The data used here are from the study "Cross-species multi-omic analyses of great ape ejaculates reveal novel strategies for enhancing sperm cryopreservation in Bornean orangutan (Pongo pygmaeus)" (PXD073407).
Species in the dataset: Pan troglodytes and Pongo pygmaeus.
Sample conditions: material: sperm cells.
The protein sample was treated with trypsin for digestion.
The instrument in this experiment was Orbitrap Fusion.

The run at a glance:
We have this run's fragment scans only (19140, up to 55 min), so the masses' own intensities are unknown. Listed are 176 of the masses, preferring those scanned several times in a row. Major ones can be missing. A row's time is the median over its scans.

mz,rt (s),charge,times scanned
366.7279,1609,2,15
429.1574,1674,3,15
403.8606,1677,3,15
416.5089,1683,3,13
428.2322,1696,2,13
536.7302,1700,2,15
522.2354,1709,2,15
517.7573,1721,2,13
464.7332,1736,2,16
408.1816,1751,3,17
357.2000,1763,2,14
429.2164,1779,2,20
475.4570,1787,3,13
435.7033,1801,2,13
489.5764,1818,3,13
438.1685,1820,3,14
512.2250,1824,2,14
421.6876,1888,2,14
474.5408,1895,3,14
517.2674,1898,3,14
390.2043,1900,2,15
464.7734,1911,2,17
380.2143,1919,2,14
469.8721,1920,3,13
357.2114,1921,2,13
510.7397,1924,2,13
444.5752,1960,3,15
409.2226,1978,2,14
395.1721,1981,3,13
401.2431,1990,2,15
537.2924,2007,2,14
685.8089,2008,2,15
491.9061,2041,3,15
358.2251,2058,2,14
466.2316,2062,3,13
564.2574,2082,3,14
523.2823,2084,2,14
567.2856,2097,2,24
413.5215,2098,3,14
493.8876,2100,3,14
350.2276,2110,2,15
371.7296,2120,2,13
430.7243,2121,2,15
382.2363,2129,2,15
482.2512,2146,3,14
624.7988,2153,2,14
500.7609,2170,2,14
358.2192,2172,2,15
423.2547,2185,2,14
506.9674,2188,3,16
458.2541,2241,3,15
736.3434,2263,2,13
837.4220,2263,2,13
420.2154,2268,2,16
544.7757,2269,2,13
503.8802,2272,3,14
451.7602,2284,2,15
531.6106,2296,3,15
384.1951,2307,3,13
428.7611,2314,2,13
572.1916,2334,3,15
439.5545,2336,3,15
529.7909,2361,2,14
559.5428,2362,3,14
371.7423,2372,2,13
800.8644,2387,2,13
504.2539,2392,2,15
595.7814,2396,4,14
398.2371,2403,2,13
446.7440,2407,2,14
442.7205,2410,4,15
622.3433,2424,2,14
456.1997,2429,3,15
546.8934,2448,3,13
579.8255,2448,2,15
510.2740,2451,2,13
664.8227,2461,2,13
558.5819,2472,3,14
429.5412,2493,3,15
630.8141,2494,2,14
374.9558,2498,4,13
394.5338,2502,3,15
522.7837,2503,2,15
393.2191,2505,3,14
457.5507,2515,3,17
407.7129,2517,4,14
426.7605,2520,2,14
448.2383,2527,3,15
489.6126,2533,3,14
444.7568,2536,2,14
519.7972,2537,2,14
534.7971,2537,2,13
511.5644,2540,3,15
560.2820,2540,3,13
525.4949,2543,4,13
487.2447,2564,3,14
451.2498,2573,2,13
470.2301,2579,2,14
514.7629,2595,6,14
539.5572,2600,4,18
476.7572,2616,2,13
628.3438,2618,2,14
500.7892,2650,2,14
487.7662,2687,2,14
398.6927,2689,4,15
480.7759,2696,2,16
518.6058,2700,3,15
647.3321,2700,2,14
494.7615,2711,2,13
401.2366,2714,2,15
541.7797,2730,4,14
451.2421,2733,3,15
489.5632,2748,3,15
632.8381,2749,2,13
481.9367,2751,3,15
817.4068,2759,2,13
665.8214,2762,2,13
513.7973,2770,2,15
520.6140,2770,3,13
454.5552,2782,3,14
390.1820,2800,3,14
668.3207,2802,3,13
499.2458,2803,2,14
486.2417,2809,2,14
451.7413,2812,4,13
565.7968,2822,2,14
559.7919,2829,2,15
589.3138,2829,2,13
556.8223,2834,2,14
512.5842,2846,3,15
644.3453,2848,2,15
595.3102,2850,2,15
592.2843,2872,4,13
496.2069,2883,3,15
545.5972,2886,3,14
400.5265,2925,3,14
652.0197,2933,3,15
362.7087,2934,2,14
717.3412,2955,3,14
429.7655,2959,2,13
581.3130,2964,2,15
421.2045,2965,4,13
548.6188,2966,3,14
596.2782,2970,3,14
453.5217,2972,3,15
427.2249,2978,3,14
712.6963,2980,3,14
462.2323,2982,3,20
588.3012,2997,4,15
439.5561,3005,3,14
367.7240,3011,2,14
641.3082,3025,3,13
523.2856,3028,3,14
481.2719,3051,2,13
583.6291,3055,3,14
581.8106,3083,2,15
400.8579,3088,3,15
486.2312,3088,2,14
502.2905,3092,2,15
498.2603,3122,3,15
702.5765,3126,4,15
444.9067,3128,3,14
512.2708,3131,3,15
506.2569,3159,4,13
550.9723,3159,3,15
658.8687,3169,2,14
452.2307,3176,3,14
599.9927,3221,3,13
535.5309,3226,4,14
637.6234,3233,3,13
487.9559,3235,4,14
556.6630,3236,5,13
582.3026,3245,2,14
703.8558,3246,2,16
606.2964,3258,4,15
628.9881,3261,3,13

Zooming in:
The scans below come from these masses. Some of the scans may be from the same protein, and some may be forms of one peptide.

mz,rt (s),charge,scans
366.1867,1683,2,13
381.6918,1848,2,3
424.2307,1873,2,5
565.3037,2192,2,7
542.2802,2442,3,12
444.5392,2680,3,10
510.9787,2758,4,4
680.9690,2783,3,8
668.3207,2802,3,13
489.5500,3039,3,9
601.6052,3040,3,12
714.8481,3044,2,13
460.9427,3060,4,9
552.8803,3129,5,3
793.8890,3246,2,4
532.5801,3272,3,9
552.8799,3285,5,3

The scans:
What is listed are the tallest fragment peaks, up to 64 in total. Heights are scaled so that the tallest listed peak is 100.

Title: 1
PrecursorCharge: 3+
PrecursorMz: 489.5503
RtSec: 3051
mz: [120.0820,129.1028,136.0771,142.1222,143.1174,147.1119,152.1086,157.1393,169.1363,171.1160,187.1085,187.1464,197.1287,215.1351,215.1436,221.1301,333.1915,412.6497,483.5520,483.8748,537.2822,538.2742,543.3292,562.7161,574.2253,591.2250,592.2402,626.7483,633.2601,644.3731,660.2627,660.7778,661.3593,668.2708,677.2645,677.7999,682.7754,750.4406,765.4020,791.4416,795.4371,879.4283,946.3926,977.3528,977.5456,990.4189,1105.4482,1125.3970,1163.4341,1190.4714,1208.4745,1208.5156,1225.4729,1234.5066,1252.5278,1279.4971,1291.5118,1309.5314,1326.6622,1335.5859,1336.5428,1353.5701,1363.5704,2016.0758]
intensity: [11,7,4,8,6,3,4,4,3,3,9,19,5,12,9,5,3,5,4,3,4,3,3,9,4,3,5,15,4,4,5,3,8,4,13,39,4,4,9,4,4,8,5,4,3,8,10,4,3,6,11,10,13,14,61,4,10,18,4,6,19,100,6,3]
Assignments: nothing assigned
Assignment: no confident match

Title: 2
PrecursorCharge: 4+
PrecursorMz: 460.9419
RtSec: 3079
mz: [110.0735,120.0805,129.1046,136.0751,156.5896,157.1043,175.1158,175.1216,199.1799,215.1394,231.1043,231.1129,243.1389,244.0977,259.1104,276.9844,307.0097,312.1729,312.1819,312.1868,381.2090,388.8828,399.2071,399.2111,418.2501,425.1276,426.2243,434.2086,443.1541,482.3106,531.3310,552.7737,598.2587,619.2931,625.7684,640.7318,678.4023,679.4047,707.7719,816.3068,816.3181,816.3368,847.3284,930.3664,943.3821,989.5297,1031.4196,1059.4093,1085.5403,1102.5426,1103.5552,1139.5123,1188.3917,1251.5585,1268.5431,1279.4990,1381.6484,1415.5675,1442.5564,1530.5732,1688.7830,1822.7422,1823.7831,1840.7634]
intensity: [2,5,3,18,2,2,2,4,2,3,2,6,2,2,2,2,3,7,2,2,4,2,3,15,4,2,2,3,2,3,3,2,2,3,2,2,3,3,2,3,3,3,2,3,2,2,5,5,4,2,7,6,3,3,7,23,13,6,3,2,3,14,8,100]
Assignments: 175.1216 -> y1 +R | 312.1819 -> y2 +H | 156.5896 -> y2++ | 399.2111 -> y3 +S | 619.2931 -> y5 +GY | 816.3181 -> b6 | 930.3664 -> b7 +N | 1059.4093 -> b8 +E | 1279.4990 -> b10 +YG | 1442.5564 -> b11 +Y | 199.1799 -> a2 | 1031.4196 -> a8 | 1840.7634 -> precursor | 110.0735 -> Imm-H | 136.0751 -> Imm-Y
Assignment: LISWYDNEYGYSHR + a calcium ion in place of two protons (+37.947 Da) (site open)
Assignment confidence: 90%
Also possible: none
From: Glyceraldehyde-3-phosphate dehydrogenase (GAPDHS, H2QG30)

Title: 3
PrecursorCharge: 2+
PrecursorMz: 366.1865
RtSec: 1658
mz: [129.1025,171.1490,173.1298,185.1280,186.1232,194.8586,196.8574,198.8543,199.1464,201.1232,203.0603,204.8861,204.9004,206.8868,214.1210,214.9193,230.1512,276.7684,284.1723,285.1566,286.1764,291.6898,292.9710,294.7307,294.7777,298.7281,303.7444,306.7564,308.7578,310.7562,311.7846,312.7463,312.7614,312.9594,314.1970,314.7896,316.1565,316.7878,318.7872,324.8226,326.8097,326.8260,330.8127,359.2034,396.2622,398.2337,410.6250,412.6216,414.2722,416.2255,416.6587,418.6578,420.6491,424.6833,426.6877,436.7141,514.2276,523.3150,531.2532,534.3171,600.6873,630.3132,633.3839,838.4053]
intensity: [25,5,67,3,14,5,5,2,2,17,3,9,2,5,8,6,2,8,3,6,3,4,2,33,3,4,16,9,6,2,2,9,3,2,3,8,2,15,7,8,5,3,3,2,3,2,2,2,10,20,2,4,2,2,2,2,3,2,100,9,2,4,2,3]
Assignments: 359.2034 -> y3 +PSR | 416.2255 -> y4 +G | 531.2532 -> y5 +D | 201.1232 -> b2 +TV | 514.2276 -> y5-NH3 | 173.1298 -> a2
Assignment: TVDGPSR
Assignment confidence: 95%
Also possible: none
From: Glyceraldehyde-3-phosphate dehydrogenase (GAPDHS, H2QG30)

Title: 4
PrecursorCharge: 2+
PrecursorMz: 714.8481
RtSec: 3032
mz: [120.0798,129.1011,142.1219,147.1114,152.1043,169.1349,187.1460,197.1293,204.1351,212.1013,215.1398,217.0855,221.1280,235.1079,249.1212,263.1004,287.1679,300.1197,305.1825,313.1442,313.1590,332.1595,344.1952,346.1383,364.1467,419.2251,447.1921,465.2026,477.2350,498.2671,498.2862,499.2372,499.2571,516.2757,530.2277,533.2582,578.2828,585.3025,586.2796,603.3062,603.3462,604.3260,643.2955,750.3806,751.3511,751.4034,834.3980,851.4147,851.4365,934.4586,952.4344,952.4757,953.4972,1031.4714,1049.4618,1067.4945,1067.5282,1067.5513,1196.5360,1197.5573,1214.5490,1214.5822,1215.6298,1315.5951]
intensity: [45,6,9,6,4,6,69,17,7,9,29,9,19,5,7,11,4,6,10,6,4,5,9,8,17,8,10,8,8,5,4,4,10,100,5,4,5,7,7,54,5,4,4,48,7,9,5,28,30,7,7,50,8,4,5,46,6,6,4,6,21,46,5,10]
Assignments: 147.1114 -> y1 +K | 204.1351 -> y2 +G | 305.1825 -> y3 +T | 419.2251 -> y4 +N | 516.2757 -> y5 +P | 603.3062 -> y6 +S | 750.3806 -> y7 +F | 851.4365 -> y8 +T | 952.4757 -> y9 +T | 1067.4945 -> y10 +D | 1214.5822 -> y11 +F | 1315.5951 -> y12 +T | 215.1398 -> b2 +LT | 477.2350 -> b4 +FD | 578.2828 -> b5 +T | 129.1011 -> y1-H2O | 287.1679 -> y3-H2O | 498.2671 -> y5-H2O | 499.2571 -> y5-NH3 | 585.3025 -> y6-H2O | 586.2796 -> y6-NH3 | 834.3980 -> y8-NH3 | 934.4586 -> y9-H2O | 1197.5573 -> y11-NH3 | 197.1293 -> b2-H2O | 344.1952 -> b3-H2O | 187.1460 -> a2 | 212.1013 -> PN internal | 221.1280 -> TF-CO internal | 235.1079 -> FS internal | 249.1212 -> TF internal | 263.1004 -> FD internal | 332.1595 -> FSP internal | 120.0798 -> Imm-F
Assignment: LTFDTTFSPNTGK
Assignment confidence: 99%
Also possible: none
From: Non-selective voltage-gated ion channel VDAC2 (CK820_G0007811, A0A2J8NU54)

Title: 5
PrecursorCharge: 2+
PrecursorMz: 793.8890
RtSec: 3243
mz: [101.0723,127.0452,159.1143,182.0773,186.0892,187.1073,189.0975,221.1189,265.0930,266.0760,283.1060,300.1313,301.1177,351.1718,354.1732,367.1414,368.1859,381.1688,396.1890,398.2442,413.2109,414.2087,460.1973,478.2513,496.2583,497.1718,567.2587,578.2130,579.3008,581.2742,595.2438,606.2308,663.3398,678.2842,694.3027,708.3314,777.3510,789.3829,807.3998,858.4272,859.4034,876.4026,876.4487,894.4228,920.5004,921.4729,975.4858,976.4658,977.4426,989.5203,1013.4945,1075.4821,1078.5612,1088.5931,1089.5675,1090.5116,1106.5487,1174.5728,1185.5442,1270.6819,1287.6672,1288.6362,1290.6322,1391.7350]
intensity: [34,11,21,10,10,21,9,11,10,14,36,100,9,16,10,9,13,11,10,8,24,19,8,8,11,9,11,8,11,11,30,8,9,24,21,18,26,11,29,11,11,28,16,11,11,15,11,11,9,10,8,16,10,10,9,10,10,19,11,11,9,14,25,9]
Assignments: 368.1859 -> y3 +SVY | 1174.5728 -> y10 | 1287.6672 -> y11 +L | 300.1313 -> b3 +NGQ | 413.2109 -> b4 +L | 283.1060 -> b3-NH3 | 396.1890 -> b4-NH3 | 1288.6362 -> b12-H2O | 398.2442 -> GQLV internal | 101.0723 -> Imm-Q
Assignment: NGQLVVDNHEISVY
Assignment confidence: 60%
Also possible: none
From: Glyceraldehyde-3-phosphate dehydrogenase (GAPDHS, H2QG30), if the peptide is right

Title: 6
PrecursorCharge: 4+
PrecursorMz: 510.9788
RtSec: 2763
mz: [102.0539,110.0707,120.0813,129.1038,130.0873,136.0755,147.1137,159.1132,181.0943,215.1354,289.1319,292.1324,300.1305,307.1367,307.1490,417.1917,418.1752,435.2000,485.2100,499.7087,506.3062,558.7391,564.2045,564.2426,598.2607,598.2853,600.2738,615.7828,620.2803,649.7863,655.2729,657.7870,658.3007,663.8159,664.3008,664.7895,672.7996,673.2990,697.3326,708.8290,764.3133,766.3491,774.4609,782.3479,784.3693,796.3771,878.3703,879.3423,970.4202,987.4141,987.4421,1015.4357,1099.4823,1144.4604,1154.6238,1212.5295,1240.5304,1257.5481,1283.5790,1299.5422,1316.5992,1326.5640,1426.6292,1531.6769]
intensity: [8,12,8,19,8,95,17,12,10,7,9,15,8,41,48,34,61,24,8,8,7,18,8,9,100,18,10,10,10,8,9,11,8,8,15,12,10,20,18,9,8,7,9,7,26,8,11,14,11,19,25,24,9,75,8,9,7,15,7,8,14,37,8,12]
Assignments: 147.1137 -> y1 +K | 307.1490 -> y2 +C(cam) | 435.2000 -> y3 +Q | 598.2607 -> y4 +Y | 697.3326 -> y5 +V | 784.3693 -> y6 +S | 300.1305 -> b3 +NGQ | 764.3133 -> b7 | 878.3703 -> b8 +N | 1015.4357 -> b9 +H | 1144.4604 -> b10 +E | 1257.5481 -> b11 +I | 672.7996 -> b12++ +S | 129.1038 -> y1-H2O | 130.0873 -> y1-NH3 | 289.1319 -> y2-H2O | 417.1917 -> y3-H2O | 418.1752 -> y3-NH3 | 766.3491 -> y6-H2O | 499.7087 -> b9-NH3++ | 1240.5304 -> b11-NH3 | 620.2803 -> b11-H2O++ | 1326.5640 -> b12-H2O | 1426.6292 -> b13-NH3 | 102.0539 -> Imm-E | 110.0707 -> Imm-H | 136.0755 -> Imm-Y
Assignment: NGQLVVDNHEISVYQC(cam)K and a calcium ion in place of two protons (+37.947 Da), position not fixed by the fragments
Assignment confidence: 90%
Also possible: none
From: Glyceraldehyde-3-phosphate dehydrogenase (GAPDHS, H2QG30)

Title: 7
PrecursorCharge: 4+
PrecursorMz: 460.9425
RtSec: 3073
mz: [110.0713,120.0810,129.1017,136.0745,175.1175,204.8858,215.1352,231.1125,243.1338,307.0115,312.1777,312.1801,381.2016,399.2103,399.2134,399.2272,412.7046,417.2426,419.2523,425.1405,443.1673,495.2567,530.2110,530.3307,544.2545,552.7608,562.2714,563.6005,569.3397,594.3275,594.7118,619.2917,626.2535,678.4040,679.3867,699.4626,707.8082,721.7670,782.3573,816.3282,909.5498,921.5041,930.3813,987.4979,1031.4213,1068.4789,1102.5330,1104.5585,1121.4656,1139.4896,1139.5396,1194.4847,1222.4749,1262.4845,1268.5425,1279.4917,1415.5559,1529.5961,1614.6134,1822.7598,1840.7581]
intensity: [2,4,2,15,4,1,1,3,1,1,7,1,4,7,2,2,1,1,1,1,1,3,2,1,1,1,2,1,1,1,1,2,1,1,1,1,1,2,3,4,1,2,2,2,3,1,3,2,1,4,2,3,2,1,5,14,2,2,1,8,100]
Same precursor as scan 2 and at about the same time. The peaks in common include scan 2's b6, b7, b10, y1, y2, y3 and y5.
Assignments: 175.1175 -> y1 +R | 312.1777 -> y2 +H | 399.2103 -> y3 +S | 562.2714 -> y4 +Y | 619.2917 -> y5 +G | 782.3573 -> y6 +Y | 1614.6134 -> y12 | 816.3282 -> b6 | 930.3813 -> b7 +N | 1222.4749 -> b9 +EY | 1279.4917 -> b10 +G | 1529.5961 -> b12 +YS | 381.2016 -> y3-H2O | 544.2545 -> y4-H2O | 1262.4845 -> b10-NH3 | 1194.4847 -> a9 | 1840.7581 -> precursor | 110.0713 -> Imm-H | 136.0745 -> Imm-Y
Assignment: LISWYDNEYGYSHR and a calcium ion in place of two protons (+37.947 Da), position not fixed by the fragments
Assignment confidence: 90%
Also possible: none
From: Glyceraldehyde-3-phosphate dehydrogenase (GAPDHS, H2QG30)

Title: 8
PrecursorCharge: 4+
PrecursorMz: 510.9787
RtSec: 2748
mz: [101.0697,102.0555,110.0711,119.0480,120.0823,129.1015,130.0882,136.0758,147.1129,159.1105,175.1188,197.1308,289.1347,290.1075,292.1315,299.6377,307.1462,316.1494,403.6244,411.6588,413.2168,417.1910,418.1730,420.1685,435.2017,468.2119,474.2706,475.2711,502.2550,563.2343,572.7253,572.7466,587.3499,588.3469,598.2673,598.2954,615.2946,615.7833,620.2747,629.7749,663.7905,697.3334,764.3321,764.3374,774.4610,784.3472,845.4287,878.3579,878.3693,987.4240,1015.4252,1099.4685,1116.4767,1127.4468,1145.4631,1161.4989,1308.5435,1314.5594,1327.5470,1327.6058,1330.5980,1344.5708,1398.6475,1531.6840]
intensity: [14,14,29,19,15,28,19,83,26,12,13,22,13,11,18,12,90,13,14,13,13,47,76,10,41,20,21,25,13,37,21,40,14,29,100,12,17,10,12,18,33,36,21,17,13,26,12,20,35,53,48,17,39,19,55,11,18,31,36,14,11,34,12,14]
Same precursor as scan 6 and at about the same time. The peaks in common include that scan's b8, b9, y1, y2, y3, y4 and y5.
Assignments: 147.1129 -> y1 +K | 307.1462 -> y2 +C(cam) | 435.2017 -> y3 +Q | 598.2673 -> y4 +Y | 299.6377 -> y4++ | 697.3334 -> y5 +V | 413.2168 -> b4 | 764.3321 -> b7 +VVD(ca) | 878.3693 -> b8 +N | 1015.4252 -> b9 +H | 572.7466 -> b10++ +E | 1344.5708 -> b12 +IS | 129.1015 -> y1-H2O | 130.0882 -> y1-NH3 | 289.1347 -> y2-H2O | 417.1910 -> y3-H2O | 418.1730 -> y3-NH3 | 1127.4468 -> b10-NH3 | 620.2747 -> b11-H2O++ | 1327.5470 -> b12-NH3 | 663.7905 -> b12-H2O++ | 292.1315 -> YQ internal | 101.0697 -> Imm-Q | 102.0555 -> Imm-E | 110.0711 -> Imm-H | 136.0758 -> Imm-Y
Assignment: NGQLVVDNHEISVYQC(cam)K plus a calcium ion in place of two protons (+37.947 Da), site not determined
Assignment confidence: 90%
Also possible: none
From: Glyceraldehyde-3-phosphate dehydrogenase (GAPDHS, H2QG30)

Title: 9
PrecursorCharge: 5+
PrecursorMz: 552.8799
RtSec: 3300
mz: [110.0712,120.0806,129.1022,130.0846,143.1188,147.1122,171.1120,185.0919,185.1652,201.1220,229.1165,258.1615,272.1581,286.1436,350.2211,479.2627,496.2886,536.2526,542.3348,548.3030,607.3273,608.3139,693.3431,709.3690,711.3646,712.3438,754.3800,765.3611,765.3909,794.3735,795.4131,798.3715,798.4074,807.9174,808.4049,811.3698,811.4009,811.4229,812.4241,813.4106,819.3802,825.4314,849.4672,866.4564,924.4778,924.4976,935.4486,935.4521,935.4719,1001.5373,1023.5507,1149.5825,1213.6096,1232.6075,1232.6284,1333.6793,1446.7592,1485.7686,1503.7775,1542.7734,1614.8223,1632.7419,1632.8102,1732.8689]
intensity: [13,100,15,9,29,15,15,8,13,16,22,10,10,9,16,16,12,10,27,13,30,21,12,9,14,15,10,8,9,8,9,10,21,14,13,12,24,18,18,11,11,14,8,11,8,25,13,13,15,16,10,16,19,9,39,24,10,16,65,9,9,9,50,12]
Assignments: nothing assigned
Assignment: unassigned

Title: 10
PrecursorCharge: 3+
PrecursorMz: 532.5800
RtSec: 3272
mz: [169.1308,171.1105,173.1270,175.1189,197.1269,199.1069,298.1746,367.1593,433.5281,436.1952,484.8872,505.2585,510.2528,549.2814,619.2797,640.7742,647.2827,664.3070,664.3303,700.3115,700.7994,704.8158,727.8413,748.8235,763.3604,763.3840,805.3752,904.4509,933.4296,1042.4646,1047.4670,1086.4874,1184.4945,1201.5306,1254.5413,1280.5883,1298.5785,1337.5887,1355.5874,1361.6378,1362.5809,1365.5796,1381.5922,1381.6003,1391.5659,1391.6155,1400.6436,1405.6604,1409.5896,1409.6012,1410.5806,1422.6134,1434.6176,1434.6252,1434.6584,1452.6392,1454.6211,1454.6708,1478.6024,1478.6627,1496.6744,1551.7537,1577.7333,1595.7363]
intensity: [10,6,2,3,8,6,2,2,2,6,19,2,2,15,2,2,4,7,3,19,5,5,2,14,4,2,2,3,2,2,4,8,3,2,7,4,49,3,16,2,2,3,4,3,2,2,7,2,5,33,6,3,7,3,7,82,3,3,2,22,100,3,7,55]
Assignments: nothing assigned
Assignment: no confident match

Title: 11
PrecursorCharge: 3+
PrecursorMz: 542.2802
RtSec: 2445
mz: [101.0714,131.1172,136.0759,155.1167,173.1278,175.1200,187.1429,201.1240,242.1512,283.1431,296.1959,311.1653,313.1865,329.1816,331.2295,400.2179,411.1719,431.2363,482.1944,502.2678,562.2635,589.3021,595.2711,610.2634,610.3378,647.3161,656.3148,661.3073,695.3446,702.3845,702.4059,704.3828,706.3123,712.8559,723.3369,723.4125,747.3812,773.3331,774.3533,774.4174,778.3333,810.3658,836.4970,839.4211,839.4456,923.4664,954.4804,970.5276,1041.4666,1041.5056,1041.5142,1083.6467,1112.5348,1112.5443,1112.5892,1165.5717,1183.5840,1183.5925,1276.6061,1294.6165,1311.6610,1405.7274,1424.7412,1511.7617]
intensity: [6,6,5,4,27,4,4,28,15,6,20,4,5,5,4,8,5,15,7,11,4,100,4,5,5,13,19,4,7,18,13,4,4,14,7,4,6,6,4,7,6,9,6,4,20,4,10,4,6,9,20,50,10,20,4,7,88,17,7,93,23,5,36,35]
Assignments: 175.1200 -> y1 +R | 431.2363 -> y4 +GAQ | 502.2678 -> y5 +A | 589.3021 -> y6 +S | 702.3845 -> y7 +I | 839.4456 -> y8 +H | 954.4804 -> y9 +D | 1041.5056 -> y10 +S | 1112.5443 -> y11 +A | 1183.5840 -> y12 +A | 1311.6610 -> y13 +Q | 656.3148 -> y13++ | 1424.7412 -> y14 +I | 712.8559 -> y14++ | 1511.7617 -> y15 +S | 201.1240 -> b2 +LS | 923.4664 -> b9 | 1165.5717 -> y12-H2O | 1294.6165 -> y13-NH3 | 647.3161 -> y13-H2O++ | 747.3812 -> y15-H2O++ | 296.1959 -> b3-H2O | 173.1278 -> a2 | 242.1512 -> IQ internal | 313.1865 -> IQA internal | 329.1816 -> SIQ internal | 400.2179 -> SIQA internal | 101.0714 -> Imm-Q
Assignment: LSIQAASDHISAGAQR
Assignment confidence: 99%
Also possible: none
From: Glyceraldehyde-3-phosphate dehydrogenase (GAPDHS, H2QG30)

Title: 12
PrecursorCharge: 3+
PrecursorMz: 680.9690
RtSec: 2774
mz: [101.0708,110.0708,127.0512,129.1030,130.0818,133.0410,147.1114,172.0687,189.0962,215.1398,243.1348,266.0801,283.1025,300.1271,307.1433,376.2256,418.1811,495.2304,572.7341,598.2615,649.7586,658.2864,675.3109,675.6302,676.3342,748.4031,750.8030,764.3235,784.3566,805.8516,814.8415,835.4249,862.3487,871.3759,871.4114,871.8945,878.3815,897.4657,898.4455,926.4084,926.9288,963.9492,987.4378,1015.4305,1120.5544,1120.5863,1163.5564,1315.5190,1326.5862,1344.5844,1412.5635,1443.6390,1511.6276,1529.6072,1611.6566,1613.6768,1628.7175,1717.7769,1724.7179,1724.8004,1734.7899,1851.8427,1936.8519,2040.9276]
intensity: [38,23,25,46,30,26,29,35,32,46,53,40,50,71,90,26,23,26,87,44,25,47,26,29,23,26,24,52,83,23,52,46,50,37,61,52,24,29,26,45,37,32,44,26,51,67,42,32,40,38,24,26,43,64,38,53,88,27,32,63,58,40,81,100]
The same neutral mass as scan 8, at another charge and at about the same time. The peaks in common include that scan's b7, b8, b9, b10++, b12, y1, y2 and y4.
Assignments: 147.1114 -> y1 +K | 307.1433 -> y2 +C(cam) | 598.2615 -> y4 +YQ | 784.3566 -> y6 +SV | 897.4657 -> y7 +I | 1163.5564 -> y9 +HE | 1529.6072 -> y12 +VD(ca)N | 1628.7175 -> y13 +V | 814.8415 -> y13++ | 871.4114 -> y14++ +L | 963.9492 -> y16++ +GQ | 172.0687 -> b2 +NG | 300.1271 -> b3 +Q | 764.3235 -> b7 | 878.3815 -> b8 +N | 1015.4305 -> b9 +H | 572.7341 -> b10++ +E | 1344.5844 -> b12 +IS | 1443.6390 -> b13 +V | 1734.7899 -> b15 +YQ | 129.1030 -> y1-H2O | 418.1811 -> y3-NH3 | 1412.5635 -> y11-H2O | 1511.6276 -> y12-H2O | 1611.6566 -> y13-NH3 | 805.8516 -> y13-H2O++ | 1851.8427 -> y15-H2O | 926.4084 -> y15-H2O++ | 926.9288 -> y15-NH3++ | 283.1025 -> b3-NH3 | 1326.5862 -> b12-H2O | 1717.7769 -> b15-NH3 | 675.3109 -> precursor-NH3+++ | 215.1398 -> EI-CO internal | 243.1348 -> EI internal | 101.0708 -> Imm-Q | 110.0708 -> Imm-H
Assignment: NGQLVVDNHEISVYQC(cam)K plus a calcium ion in place of two protons (+37.947 Da), site not determined
Assignment confidence: 90%
Also possible: none
From: Glyceraldehyde-3-phosphate dehydrogenase (GAPDHS, H2QG30)

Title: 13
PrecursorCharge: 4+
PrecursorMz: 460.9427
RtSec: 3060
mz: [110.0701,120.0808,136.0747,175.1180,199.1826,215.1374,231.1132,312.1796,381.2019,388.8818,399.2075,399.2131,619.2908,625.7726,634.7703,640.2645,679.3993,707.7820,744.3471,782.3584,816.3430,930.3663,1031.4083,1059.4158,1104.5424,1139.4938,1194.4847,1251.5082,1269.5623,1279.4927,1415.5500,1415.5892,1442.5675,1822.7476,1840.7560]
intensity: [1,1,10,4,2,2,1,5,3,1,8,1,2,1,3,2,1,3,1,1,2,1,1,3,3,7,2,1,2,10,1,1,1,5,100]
Same precursor as scan 7 and at about the same time. A modification may sit on another residue here, which would move the fragments between the two sites. Recurring here: scan 7's b6, b7, b10, y1, y2, y3, y5 and y6.
Assignments: 175.1180 -> y1 +R | 312.1796 -> y2 +H | 399.2075 -> y3 +S | 619.2908 -> y5 +GY | 782.3584 -> y6 +Y | 816.3430 -> b6 | 930.3663 -> b7 +N | 1059.4158 -> b8 +E | 1279.4927 -> b10 +YG | 1442.5675 -> b11 +Y | 381.2019 -> y3-H2O | 199.1826 -> a2 | 1251.5082 -> a10 | 1840.7560 -> precursor | 110.0701 -> Imm-H | 136.0747 -> Imm-Y
Assignment: LISWYDNEYGYSHR and a potassium ion in place of a proton (+37.956 Da), position not fixed by the fragments
Assignment confidence: 90%
Also possible: none
From: Glyceraldehyde-3-phosphate dehydrogenase (GAPDHS, H2QG30)

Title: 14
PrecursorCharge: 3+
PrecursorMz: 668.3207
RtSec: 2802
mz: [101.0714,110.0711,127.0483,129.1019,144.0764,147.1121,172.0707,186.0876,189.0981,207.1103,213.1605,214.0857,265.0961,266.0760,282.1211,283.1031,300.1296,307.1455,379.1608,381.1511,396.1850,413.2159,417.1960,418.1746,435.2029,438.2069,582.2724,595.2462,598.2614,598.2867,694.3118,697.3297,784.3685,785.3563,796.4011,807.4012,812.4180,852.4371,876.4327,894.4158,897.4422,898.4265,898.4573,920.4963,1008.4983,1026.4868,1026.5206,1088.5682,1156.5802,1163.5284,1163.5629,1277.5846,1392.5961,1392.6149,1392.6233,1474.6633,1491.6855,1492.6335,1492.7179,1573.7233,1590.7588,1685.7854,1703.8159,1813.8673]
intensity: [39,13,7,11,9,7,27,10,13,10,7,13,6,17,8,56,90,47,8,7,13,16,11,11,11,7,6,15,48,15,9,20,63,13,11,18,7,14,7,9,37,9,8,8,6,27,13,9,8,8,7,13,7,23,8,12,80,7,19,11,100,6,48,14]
Against scan 12, this peptide measures about 37.94 Da lighter. Recurring here: that scan's b2, b3, y1, y2, y4, y6 and y9. Shifted by that mass, divided by the ion's charge: that scan's y12 to 1491.6855, y13 to 1590.7588, y14++ to 852.4371.
Assignments: 147.1121 -> y1 +K | 307.1455 -> y2 +C(cam) | 435.2029 -> y3 +Q | 598.2614 -> y4 +Y | 697.3297 -> y5 +V | 784.3685 -> y6 +S | 897.4422 -> y7 +I | 1026.4868 -> y8 +E | 1163.5629 -> y9 +H | 582.2724 -> y9++ | 1277.5846 -> y10 +N | 1392.6233 -> y11 +D | 1491.6855 -> y12 +V | 1590.7588 -> y13 +V | 1703.8159 -> y14 +L | 852.4371 -> y14++ | 172.0707 -> b2 +NG | 300.1296 -> b3 +Q | 413.2159 -> b4 +L | 129.1019 -> y1-H2O | 418.1746 -> y3-NH3 | 1008.4983 -> y8-H2O | 1474.6633 -> y12-NH3 | 1573.7233 -> y13-NH3 | 1813.8673 -> y15-H2O | 282.1211 -> b3-H2O | 283.1031 -> b3-NH3 | 396.1850 -> b4-NH3 | 144.0764 -> a2 | 186.0876 -> GQ internal | 213.1605 -> LV internal | 381.1511 -> NHE internal | 101.0714 -> Imm-Q | 110.0711 -> Imm-H
Assignment: NGQLVVDNHEISVYQC(cam)K
Assignment confidence: 99%
Also possible: none
From: Glyceraldehyde-3-phosphate dehydrogenase (GAPDHS, H2QG30)

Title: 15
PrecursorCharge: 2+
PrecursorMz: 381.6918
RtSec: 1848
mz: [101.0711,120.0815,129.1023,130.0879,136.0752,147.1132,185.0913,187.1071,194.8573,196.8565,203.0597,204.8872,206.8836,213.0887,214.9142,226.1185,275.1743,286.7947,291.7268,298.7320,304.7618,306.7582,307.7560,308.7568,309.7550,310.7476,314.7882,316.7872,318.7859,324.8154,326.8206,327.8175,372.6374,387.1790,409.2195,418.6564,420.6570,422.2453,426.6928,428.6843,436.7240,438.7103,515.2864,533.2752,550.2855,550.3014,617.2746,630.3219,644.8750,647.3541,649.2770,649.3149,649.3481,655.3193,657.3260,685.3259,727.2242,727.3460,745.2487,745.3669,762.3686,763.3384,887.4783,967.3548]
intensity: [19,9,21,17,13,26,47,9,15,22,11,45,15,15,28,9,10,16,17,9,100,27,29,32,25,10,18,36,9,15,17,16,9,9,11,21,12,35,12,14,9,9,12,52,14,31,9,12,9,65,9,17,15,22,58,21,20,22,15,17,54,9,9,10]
Assignments: nothing assigned
Assignment: unidentified

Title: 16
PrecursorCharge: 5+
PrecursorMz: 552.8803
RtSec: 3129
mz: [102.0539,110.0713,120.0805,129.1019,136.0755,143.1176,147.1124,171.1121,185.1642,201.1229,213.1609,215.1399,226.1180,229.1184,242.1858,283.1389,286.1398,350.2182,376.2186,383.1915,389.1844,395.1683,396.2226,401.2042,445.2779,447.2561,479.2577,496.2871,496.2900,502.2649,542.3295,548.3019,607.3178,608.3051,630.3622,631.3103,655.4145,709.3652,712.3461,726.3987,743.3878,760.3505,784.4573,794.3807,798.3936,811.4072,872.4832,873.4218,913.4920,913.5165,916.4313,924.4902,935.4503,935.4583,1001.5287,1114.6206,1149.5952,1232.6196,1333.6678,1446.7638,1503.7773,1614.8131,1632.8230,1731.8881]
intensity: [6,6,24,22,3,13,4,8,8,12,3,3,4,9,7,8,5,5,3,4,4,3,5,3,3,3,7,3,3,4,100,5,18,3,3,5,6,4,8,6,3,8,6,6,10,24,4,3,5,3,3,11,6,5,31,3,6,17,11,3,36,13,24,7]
Assignments: nothing assigned
Assignment: no reliable match

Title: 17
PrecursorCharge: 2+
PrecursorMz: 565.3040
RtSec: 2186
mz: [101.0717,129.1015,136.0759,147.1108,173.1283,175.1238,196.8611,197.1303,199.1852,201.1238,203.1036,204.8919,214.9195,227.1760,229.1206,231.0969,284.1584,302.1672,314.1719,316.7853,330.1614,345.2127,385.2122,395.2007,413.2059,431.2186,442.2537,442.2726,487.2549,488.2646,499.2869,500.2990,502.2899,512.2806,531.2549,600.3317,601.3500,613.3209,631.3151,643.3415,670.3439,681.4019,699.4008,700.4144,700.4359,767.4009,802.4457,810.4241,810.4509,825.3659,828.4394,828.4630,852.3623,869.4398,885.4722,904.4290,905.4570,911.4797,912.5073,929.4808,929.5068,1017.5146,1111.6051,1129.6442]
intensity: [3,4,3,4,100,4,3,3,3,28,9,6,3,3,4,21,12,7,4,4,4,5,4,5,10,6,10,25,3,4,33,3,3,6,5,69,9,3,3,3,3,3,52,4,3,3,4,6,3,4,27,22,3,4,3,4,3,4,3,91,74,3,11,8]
Assignments: 147.1108 -> y1 +K | 345.2127 -> y3 +PT | 442.2726 -> y4 +P | 499.2869 -> y5 +G | 600.3317 -> y6 +T | 699.4008 -> y7 +V | 828.4394 -> y8 +E | 929.5068 -> y9 +T | 201.1238 -> b2 +SL | 302.1672 -> b3 +T | 431.2186 -> b4 +E | 129.1015 -> y1-H2O | 681.4019 -> y7-H2O | 810.4241 -> y8-H2O | 911.4797 -> y9-H2O | 284.1584 -> b3-H2O | 413.2059 -> b4-H2O | 512.2806 -> b5-H2O | 613.3209 -> b6-H2O | 670.3439 -> b7-H2O | 767.4009 -> b8-H2O | 173.1283 -> a2 | 203.1036 -> TE-CO internal | 231.0969 -> TE internal
Assignment: SLTEVTGPPTK
Assignment confidence: 99%
Also possible: none
From: LRRC37B isoform 1 (CK820_G0028539, A0A2J8LIS4)

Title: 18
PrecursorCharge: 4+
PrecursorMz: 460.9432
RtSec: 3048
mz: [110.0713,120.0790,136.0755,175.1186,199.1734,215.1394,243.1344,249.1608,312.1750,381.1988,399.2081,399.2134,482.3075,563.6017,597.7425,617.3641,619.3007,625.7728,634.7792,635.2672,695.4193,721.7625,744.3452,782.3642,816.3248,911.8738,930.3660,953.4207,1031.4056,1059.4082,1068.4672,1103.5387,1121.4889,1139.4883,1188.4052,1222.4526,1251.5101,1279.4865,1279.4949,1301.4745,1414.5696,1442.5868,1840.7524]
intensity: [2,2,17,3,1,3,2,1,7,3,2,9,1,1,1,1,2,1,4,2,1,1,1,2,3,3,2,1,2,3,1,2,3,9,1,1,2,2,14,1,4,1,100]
Same precursor as scan 13 and at about the same time. Shared peaks include scan 13's b8, b10, b11, y1, y2, y3, y5 and y6.
Assignments: 175.1186 -> y1 +R | 312.1750 -> y2 +H | 399.2081 -> y3 +S | 619.3007 -> y5 +GY | 782.3642 -> y6 +Y | 816.3248 -> b6 | 930.3660 -> b7 +N | 1059.4082 -> b8 +E | 1222.4526 -> b9 +Y | 1279.4949 -> b10 +G | 1442.5868 -> b11 +Y | 381.1988 -> y3-H2O | 1414.5696 -> a11 | 1840.7524 -> precursor | 110.0713 -> Imm-H | 136.0755 -> Imm-Y
Assignment: LISWYDNEYGYSHR and a potassium ion in place of a proton (+37.956 Da), position not fixed by the fragments
Assignment confidence: 90%
Also possible: none
From: Glyceraldehyde-3-phosphate dehydrogenase (GAPDHS, H2QG30)

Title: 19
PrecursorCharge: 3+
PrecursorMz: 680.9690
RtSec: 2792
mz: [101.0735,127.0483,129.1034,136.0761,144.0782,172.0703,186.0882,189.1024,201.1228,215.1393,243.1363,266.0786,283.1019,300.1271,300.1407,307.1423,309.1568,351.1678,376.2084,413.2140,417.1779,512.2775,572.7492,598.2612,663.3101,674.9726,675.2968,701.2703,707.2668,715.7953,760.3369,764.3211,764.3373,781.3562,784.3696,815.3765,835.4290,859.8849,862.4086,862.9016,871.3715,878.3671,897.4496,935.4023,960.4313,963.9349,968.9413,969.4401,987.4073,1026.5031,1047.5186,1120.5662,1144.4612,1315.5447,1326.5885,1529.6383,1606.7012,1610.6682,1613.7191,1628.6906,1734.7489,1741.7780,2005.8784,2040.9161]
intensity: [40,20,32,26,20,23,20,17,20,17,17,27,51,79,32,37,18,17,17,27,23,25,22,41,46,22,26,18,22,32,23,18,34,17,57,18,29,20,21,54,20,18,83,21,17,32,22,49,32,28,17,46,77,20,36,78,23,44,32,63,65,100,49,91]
Same precursor as scan 12 and at about the same time. Shared peaks include scan 12's b8, y2, y4, y6, y7, y12, y13 and y16++.
Assignments: 307.1423 -> y2 +C(cam)K | 598.2612 -> y4 +YQ | 784.3696 -> y6 +SV | 897.4496 -> y7 +I | 1026.5031 -> y8 +E | 715.7953 -> y11++ +D(ca)NH | 1529.6383 -> y12 +V | 1628.6906 -> y13 +V | 1741.7780 -> y14 +L | 963.9349 -> y16++ +GQ | 172.0703 -> b2 +NG | 300.1271 -> b3 +Q | 413.2140 -> b4 +L | 512.2775 -> b5 +V | 764.3211 -> b7 +VD(ca) | 878.3671 -> b8 +N | 1144.4612 -> b10 +HE | 572.7492 -> b10++ | 1606.7012 -> b14 | 1734.7489 -> b15 +Q | 129.1034 -> y1-H2O | 707.2668 -> y11-NH3++ | 1610.6682 -> y13-H2O | 862.4086 -> y14-H2O++ | 862.9016 -> y14-NH3++ | 283.1019 -> b3-NH3 | 1326.5885 -> b12-H2O | 144.0782 -> a2 | 674.9726 -> precursor-H2O+++ | 675.2968 -> precursor-NH3+++ | 2040.9161 -> precursor | 186.0882 -> GQ internal | 201.1228 -> IS internal | 136.0761 -> Imm-Y
Assignment: NGQLVVDNHEISVYQC(cam)K with a calcium ion in place of two protons (+37.947 Da); the site is not settled
Assignment confidence: 90%
Also possible: none
From: Glyceraldehyde-3-phosphate dehydrogenase (GAPDHS, H2QG30)

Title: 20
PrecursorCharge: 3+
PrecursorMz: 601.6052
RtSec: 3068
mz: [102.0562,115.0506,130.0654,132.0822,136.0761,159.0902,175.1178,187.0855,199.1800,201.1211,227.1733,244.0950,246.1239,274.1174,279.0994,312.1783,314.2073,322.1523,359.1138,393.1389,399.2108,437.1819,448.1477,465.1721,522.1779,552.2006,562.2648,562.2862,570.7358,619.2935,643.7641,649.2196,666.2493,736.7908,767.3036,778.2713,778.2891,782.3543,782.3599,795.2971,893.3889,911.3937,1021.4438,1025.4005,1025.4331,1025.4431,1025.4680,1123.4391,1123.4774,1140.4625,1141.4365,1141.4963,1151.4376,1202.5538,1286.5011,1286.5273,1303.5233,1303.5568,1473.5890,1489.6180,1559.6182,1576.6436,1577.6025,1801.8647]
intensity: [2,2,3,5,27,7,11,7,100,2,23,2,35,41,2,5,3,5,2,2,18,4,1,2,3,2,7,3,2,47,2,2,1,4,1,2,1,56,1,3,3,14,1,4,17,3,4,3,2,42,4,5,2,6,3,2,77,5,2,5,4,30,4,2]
Compared with scan 2, the neutral mass is about 37.94 Da lighter. The peaks in common include that scan's y1, y2, y3 and y5. Moved by the same mass: that scan's b8 to 1021.4438.
Assignments: 175.1178 -> y1 +R | 312.1783 -> y2 +H | 399.2108 -> y3 +S | 562.2648 -> y4 +Y | 619.2935 -> y5 +G | 782.3599 -> y6 +Y | 911.3937 -> y7 +E | 1025.4431 -> y8 +N | 1140.4625 -> y9 +D | 570.7358 -> y9++ | 1303.5233 -> y10 +Y | 1489.6180 -> y11 +W | 1576.6436 -> y12 +S | 227.1733 -> b2 +LI | 314.2073 -> b3 +S | 1021.4438 -> b8 | 893.3889 -> y7-H2O | 1123.4391 -> y9-NH3 | 1286.5011 -> y10-NH3 | 643.7641 -> y10-NH3++ | 736.7908 -> y11-NH3++ | 1559.6182 -> y12-NH3 | 199.1800 -> a2 | 201.1211 -> IS internal | 246.1239 -> SW-CO internal | 274.1174 -> SW internal | 393.1389 -> YDN internal | 437.1819 -> SWY internal | 465.1721 -> WYD internal | 522.1779 -> YDNE internal | 102.0562 -> Imm-E | 136.0761 -> Imm-Y | 159.0902 -> Imm-W
Assignment: LISWYDNEYGYSHR
Assignment confidence: 99%
Also possible: none
From: Glyceraldehyde-3-phosphate dehydrogenase (GAPDHS, H2QG30)

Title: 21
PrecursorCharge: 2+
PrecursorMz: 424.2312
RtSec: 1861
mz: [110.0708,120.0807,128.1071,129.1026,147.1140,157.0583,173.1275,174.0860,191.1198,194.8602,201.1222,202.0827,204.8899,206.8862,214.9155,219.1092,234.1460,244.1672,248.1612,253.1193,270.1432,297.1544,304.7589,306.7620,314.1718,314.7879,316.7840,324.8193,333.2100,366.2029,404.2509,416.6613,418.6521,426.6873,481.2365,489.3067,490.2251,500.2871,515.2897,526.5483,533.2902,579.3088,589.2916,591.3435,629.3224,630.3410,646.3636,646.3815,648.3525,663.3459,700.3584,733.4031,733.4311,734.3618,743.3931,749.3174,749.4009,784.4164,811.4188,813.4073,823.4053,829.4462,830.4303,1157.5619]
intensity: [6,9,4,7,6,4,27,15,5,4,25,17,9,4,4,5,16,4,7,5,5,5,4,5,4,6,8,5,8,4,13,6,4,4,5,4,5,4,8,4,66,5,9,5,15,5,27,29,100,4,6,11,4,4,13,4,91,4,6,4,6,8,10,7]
Assignments: 147.1140 -> y1 +K | 234.1460 -> y2 +S | 333.2100 -> y3 +V | 404.2509 -> y4 +A | 533.2902 -> y5 +E | 646.3815 -> y6 +I | 733.4031 -> y7 +S | 202.0827 -> b2 +NS | 129.1026 -> y1-H2O | 515.2897 -> y5-H2O | 297.1544 -> b3-H2O | 174.0860 -> a2 | 314.1718 -> IEA internal
Assignment: NSIEAVSK
Assignment confidence: 90%
Also possible: none
From: LRRC37B isoform 1 (CK820_G0028539, A0A2J8LIS4)

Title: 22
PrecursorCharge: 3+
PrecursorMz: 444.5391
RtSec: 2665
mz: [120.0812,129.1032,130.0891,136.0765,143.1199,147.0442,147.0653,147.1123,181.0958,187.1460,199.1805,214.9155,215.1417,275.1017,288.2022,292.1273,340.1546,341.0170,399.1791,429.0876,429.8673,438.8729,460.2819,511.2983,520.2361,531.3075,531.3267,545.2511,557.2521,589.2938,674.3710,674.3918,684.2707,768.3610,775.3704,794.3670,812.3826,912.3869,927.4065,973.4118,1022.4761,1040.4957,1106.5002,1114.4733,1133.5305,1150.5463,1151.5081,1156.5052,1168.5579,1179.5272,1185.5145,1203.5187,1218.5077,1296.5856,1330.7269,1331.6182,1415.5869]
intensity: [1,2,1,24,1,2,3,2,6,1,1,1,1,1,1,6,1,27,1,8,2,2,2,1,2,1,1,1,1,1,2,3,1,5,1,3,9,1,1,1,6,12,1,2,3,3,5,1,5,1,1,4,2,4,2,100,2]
Assignments: nothing assigned
Assignment: no confident match

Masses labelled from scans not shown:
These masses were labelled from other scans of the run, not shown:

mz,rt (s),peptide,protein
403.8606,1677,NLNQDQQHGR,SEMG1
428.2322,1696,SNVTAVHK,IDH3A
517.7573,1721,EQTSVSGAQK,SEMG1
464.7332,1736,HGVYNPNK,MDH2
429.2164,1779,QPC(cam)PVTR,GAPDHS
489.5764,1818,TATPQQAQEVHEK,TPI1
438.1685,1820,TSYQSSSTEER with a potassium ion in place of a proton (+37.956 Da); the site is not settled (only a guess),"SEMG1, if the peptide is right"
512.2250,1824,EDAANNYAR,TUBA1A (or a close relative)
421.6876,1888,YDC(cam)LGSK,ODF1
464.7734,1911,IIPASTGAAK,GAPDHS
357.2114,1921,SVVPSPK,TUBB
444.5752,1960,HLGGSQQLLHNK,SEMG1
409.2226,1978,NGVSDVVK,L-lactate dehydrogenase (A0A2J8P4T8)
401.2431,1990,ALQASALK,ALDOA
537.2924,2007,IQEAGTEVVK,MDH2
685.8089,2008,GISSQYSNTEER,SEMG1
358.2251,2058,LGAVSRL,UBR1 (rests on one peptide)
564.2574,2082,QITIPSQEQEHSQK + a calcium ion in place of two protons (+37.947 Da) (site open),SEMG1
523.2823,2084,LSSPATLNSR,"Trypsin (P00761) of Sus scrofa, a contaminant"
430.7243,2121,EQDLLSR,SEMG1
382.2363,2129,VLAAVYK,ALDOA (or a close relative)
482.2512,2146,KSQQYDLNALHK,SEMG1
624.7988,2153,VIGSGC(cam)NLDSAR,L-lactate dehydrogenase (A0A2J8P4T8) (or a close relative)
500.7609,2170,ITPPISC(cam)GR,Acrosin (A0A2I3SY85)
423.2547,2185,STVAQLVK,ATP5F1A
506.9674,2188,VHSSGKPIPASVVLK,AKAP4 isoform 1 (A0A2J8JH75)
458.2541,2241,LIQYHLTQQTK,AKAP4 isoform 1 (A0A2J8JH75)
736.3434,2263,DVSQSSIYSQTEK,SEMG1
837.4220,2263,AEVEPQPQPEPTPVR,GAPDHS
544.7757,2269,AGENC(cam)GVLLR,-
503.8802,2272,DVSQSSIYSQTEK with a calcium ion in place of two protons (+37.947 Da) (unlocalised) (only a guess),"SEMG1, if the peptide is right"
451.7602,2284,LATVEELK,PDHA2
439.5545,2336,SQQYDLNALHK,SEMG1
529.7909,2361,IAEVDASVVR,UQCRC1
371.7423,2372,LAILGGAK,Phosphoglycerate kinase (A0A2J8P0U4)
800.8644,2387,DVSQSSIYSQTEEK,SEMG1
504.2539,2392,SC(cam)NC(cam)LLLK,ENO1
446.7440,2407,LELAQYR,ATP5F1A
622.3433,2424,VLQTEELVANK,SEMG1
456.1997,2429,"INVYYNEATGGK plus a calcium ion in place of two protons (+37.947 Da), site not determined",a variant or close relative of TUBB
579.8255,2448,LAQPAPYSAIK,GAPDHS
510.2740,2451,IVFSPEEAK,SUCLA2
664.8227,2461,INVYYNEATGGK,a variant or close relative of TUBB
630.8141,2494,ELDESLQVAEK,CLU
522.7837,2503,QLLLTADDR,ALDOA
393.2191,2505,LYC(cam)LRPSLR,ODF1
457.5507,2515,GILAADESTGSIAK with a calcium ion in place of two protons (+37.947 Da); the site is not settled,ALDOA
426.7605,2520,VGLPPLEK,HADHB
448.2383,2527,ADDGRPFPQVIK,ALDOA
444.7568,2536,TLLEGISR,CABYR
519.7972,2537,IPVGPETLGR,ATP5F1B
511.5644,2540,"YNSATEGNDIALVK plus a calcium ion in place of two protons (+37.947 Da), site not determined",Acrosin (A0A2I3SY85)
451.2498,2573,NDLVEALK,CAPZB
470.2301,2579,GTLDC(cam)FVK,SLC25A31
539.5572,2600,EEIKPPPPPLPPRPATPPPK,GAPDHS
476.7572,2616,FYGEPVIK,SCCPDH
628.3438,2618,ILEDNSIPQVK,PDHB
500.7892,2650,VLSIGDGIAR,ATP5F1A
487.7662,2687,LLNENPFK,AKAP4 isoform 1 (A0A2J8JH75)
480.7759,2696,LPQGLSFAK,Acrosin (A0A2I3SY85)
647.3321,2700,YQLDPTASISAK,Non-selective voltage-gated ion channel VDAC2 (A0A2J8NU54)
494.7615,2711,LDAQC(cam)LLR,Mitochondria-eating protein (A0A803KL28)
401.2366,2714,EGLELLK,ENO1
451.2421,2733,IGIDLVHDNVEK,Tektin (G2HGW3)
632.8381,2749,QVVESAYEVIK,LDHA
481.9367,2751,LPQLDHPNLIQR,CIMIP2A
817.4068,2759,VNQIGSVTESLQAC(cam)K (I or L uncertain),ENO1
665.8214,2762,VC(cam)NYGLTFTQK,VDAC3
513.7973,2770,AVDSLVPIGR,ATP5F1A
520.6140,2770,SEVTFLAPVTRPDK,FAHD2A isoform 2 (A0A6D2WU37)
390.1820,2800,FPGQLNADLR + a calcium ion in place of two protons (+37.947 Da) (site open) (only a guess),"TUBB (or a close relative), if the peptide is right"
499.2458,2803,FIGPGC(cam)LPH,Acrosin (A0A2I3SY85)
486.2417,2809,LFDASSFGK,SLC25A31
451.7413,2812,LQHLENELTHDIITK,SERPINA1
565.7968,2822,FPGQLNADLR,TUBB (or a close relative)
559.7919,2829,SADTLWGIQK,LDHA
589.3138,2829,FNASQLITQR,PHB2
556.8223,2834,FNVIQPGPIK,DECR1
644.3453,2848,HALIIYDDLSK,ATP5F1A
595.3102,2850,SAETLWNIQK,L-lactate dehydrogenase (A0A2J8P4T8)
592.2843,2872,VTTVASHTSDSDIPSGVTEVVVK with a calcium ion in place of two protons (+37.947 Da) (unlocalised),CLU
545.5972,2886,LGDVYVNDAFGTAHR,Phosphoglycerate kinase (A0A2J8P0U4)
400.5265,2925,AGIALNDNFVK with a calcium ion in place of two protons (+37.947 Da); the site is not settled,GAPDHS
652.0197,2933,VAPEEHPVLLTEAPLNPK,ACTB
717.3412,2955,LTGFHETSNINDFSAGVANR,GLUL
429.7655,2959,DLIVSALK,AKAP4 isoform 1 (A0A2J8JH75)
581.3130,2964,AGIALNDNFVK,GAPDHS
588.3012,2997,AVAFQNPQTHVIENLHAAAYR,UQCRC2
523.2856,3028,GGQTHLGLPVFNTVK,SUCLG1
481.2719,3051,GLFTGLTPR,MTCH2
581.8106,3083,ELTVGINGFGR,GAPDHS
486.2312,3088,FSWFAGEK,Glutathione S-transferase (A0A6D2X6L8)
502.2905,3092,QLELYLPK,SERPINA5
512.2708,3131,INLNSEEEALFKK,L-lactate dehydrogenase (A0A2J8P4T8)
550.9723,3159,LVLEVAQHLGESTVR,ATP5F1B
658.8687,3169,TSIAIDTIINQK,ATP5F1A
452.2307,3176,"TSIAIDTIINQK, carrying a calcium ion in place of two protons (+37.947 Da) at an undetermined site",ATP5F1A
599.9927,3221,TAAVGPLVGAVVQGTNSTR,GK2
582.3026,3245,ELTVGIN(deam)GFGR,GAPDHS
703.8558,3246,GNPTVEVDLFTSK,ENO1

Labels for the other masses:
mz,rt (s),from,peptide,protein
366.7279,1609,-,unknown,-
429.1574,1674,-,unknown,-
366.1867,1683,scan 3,TVDGPSR,GAPDHS
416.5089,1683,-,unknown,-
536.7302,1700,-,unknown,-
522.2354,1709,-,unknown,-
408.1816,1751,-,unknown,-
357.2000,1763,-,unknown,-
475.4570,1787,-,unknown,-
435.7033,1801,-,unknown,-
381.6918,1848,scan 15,unknown,-
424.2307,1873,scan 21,NSIEAVSK,LRRC37B isoform 1 (A0A2J8LIS4)
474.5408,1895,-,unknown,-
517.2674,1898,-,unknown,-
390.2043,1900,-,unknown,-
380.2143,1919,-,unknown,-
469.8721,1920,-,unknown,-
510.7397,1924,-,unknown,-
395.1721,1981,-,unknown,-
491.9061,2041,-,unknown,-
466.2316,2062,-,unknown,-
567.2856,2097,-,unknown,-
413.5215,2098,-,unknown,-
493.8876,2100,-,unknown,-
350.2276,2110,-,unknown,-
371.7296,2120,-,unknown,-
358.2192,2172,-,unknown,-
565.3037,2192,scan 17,SLTEVTGPPTK,LRRC37B isoform 1 (A0A2J8LIS4)
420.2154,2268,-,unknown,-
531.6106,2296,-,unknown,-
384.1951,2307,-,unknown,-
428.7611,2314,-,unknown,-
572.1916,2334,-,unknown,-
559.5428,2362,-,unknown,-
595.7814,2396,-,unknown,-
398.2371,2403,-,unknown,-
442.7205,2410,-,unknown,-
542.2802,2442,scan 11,LSIQAASDHISAGAQR,GAPDHS
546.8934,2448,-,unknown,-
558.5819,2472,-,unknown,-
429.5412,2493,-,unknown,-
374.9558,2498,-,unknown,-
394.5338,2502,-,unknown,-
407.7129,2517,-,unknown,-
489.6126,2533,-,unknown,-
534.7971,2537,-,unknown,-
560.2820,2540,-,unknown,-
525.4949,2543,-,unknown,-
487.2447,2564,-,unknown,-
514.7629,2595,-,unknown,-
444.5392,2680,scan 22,unknown,-
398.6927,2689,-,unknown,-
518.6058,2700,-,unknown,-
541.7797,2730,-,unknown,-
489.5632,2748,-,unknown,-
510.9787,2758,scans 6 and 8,NGQLVVDNHEISVYQC(cam)K with a calcium ion in place of two protons (+37.947 Da) (unlocalised),GAPDHS
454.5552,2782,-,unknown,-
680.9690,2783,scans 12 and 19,"NGQLVVDNHEISVYQC(cam)K, carrying a calcium ion in place of two protons (+37.947 Da) at an undetermined site",GAPDHS
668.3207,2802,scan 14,NGQLVVDNHEISVYQC(cam)K,GAPDHS
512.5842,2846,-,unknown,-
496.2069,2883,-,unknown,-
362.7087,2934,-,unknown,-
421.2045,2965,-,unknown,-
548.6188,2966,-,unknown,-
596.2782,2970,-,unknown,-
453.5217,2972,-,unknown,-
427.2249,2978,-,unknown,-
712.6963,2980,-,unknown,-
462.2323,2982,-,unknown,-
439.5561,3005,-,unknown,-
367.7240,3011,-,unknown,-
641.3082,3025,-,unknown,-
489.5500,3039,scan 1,unknown,-
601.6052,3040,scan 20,LISWYDNEYGYSHR,GAPDHS
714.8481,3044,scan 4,LTFDTTFSPNTGK,Non-selective voltage-gated ion channel VDAC2 (A0A2J8NU54)
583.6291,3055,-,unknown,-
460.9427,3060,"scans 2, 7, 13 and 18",LISWYDNEYGYSHR with a calcium ion in place of two protons (+37.947 Da); the site is not settled,GAPDHS
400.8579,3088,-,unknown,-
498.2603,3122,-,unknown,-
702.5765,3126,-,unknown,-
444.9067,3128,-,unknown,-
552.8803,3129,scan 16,unknown,-
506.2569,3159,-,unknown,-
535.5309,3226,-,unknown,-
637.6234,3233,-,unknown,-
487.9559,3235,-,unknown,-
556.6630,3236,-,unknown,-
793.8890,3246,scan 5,NGQLVVDNHEISVY (uncertain),"GAPDHS, if the peptide is right"
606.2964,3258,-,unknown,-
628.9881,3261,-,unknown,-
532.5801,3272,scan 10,unknown,-
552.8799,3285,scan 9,unknown,-

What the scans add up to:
- Scans 2, 3, 6, 7, 8, 11, 12, 13, 14, 18, 19 and 20: 4 peptides of Glyceraldehyde-3-phosphate dehydrogenase (GAPDHS, H2QG30). These scans cover residues 135-151, 174-189, 259-265 and 382-395 of its 408 residues. Scan 5 may belong here too.
- Scans 17 and 21: 2 peptides of LRRC37B isoform 1 (CK820_G0028539, A0A2J8LIS4). These scans cover residues 511-521 and 750-757 of its 974 residues.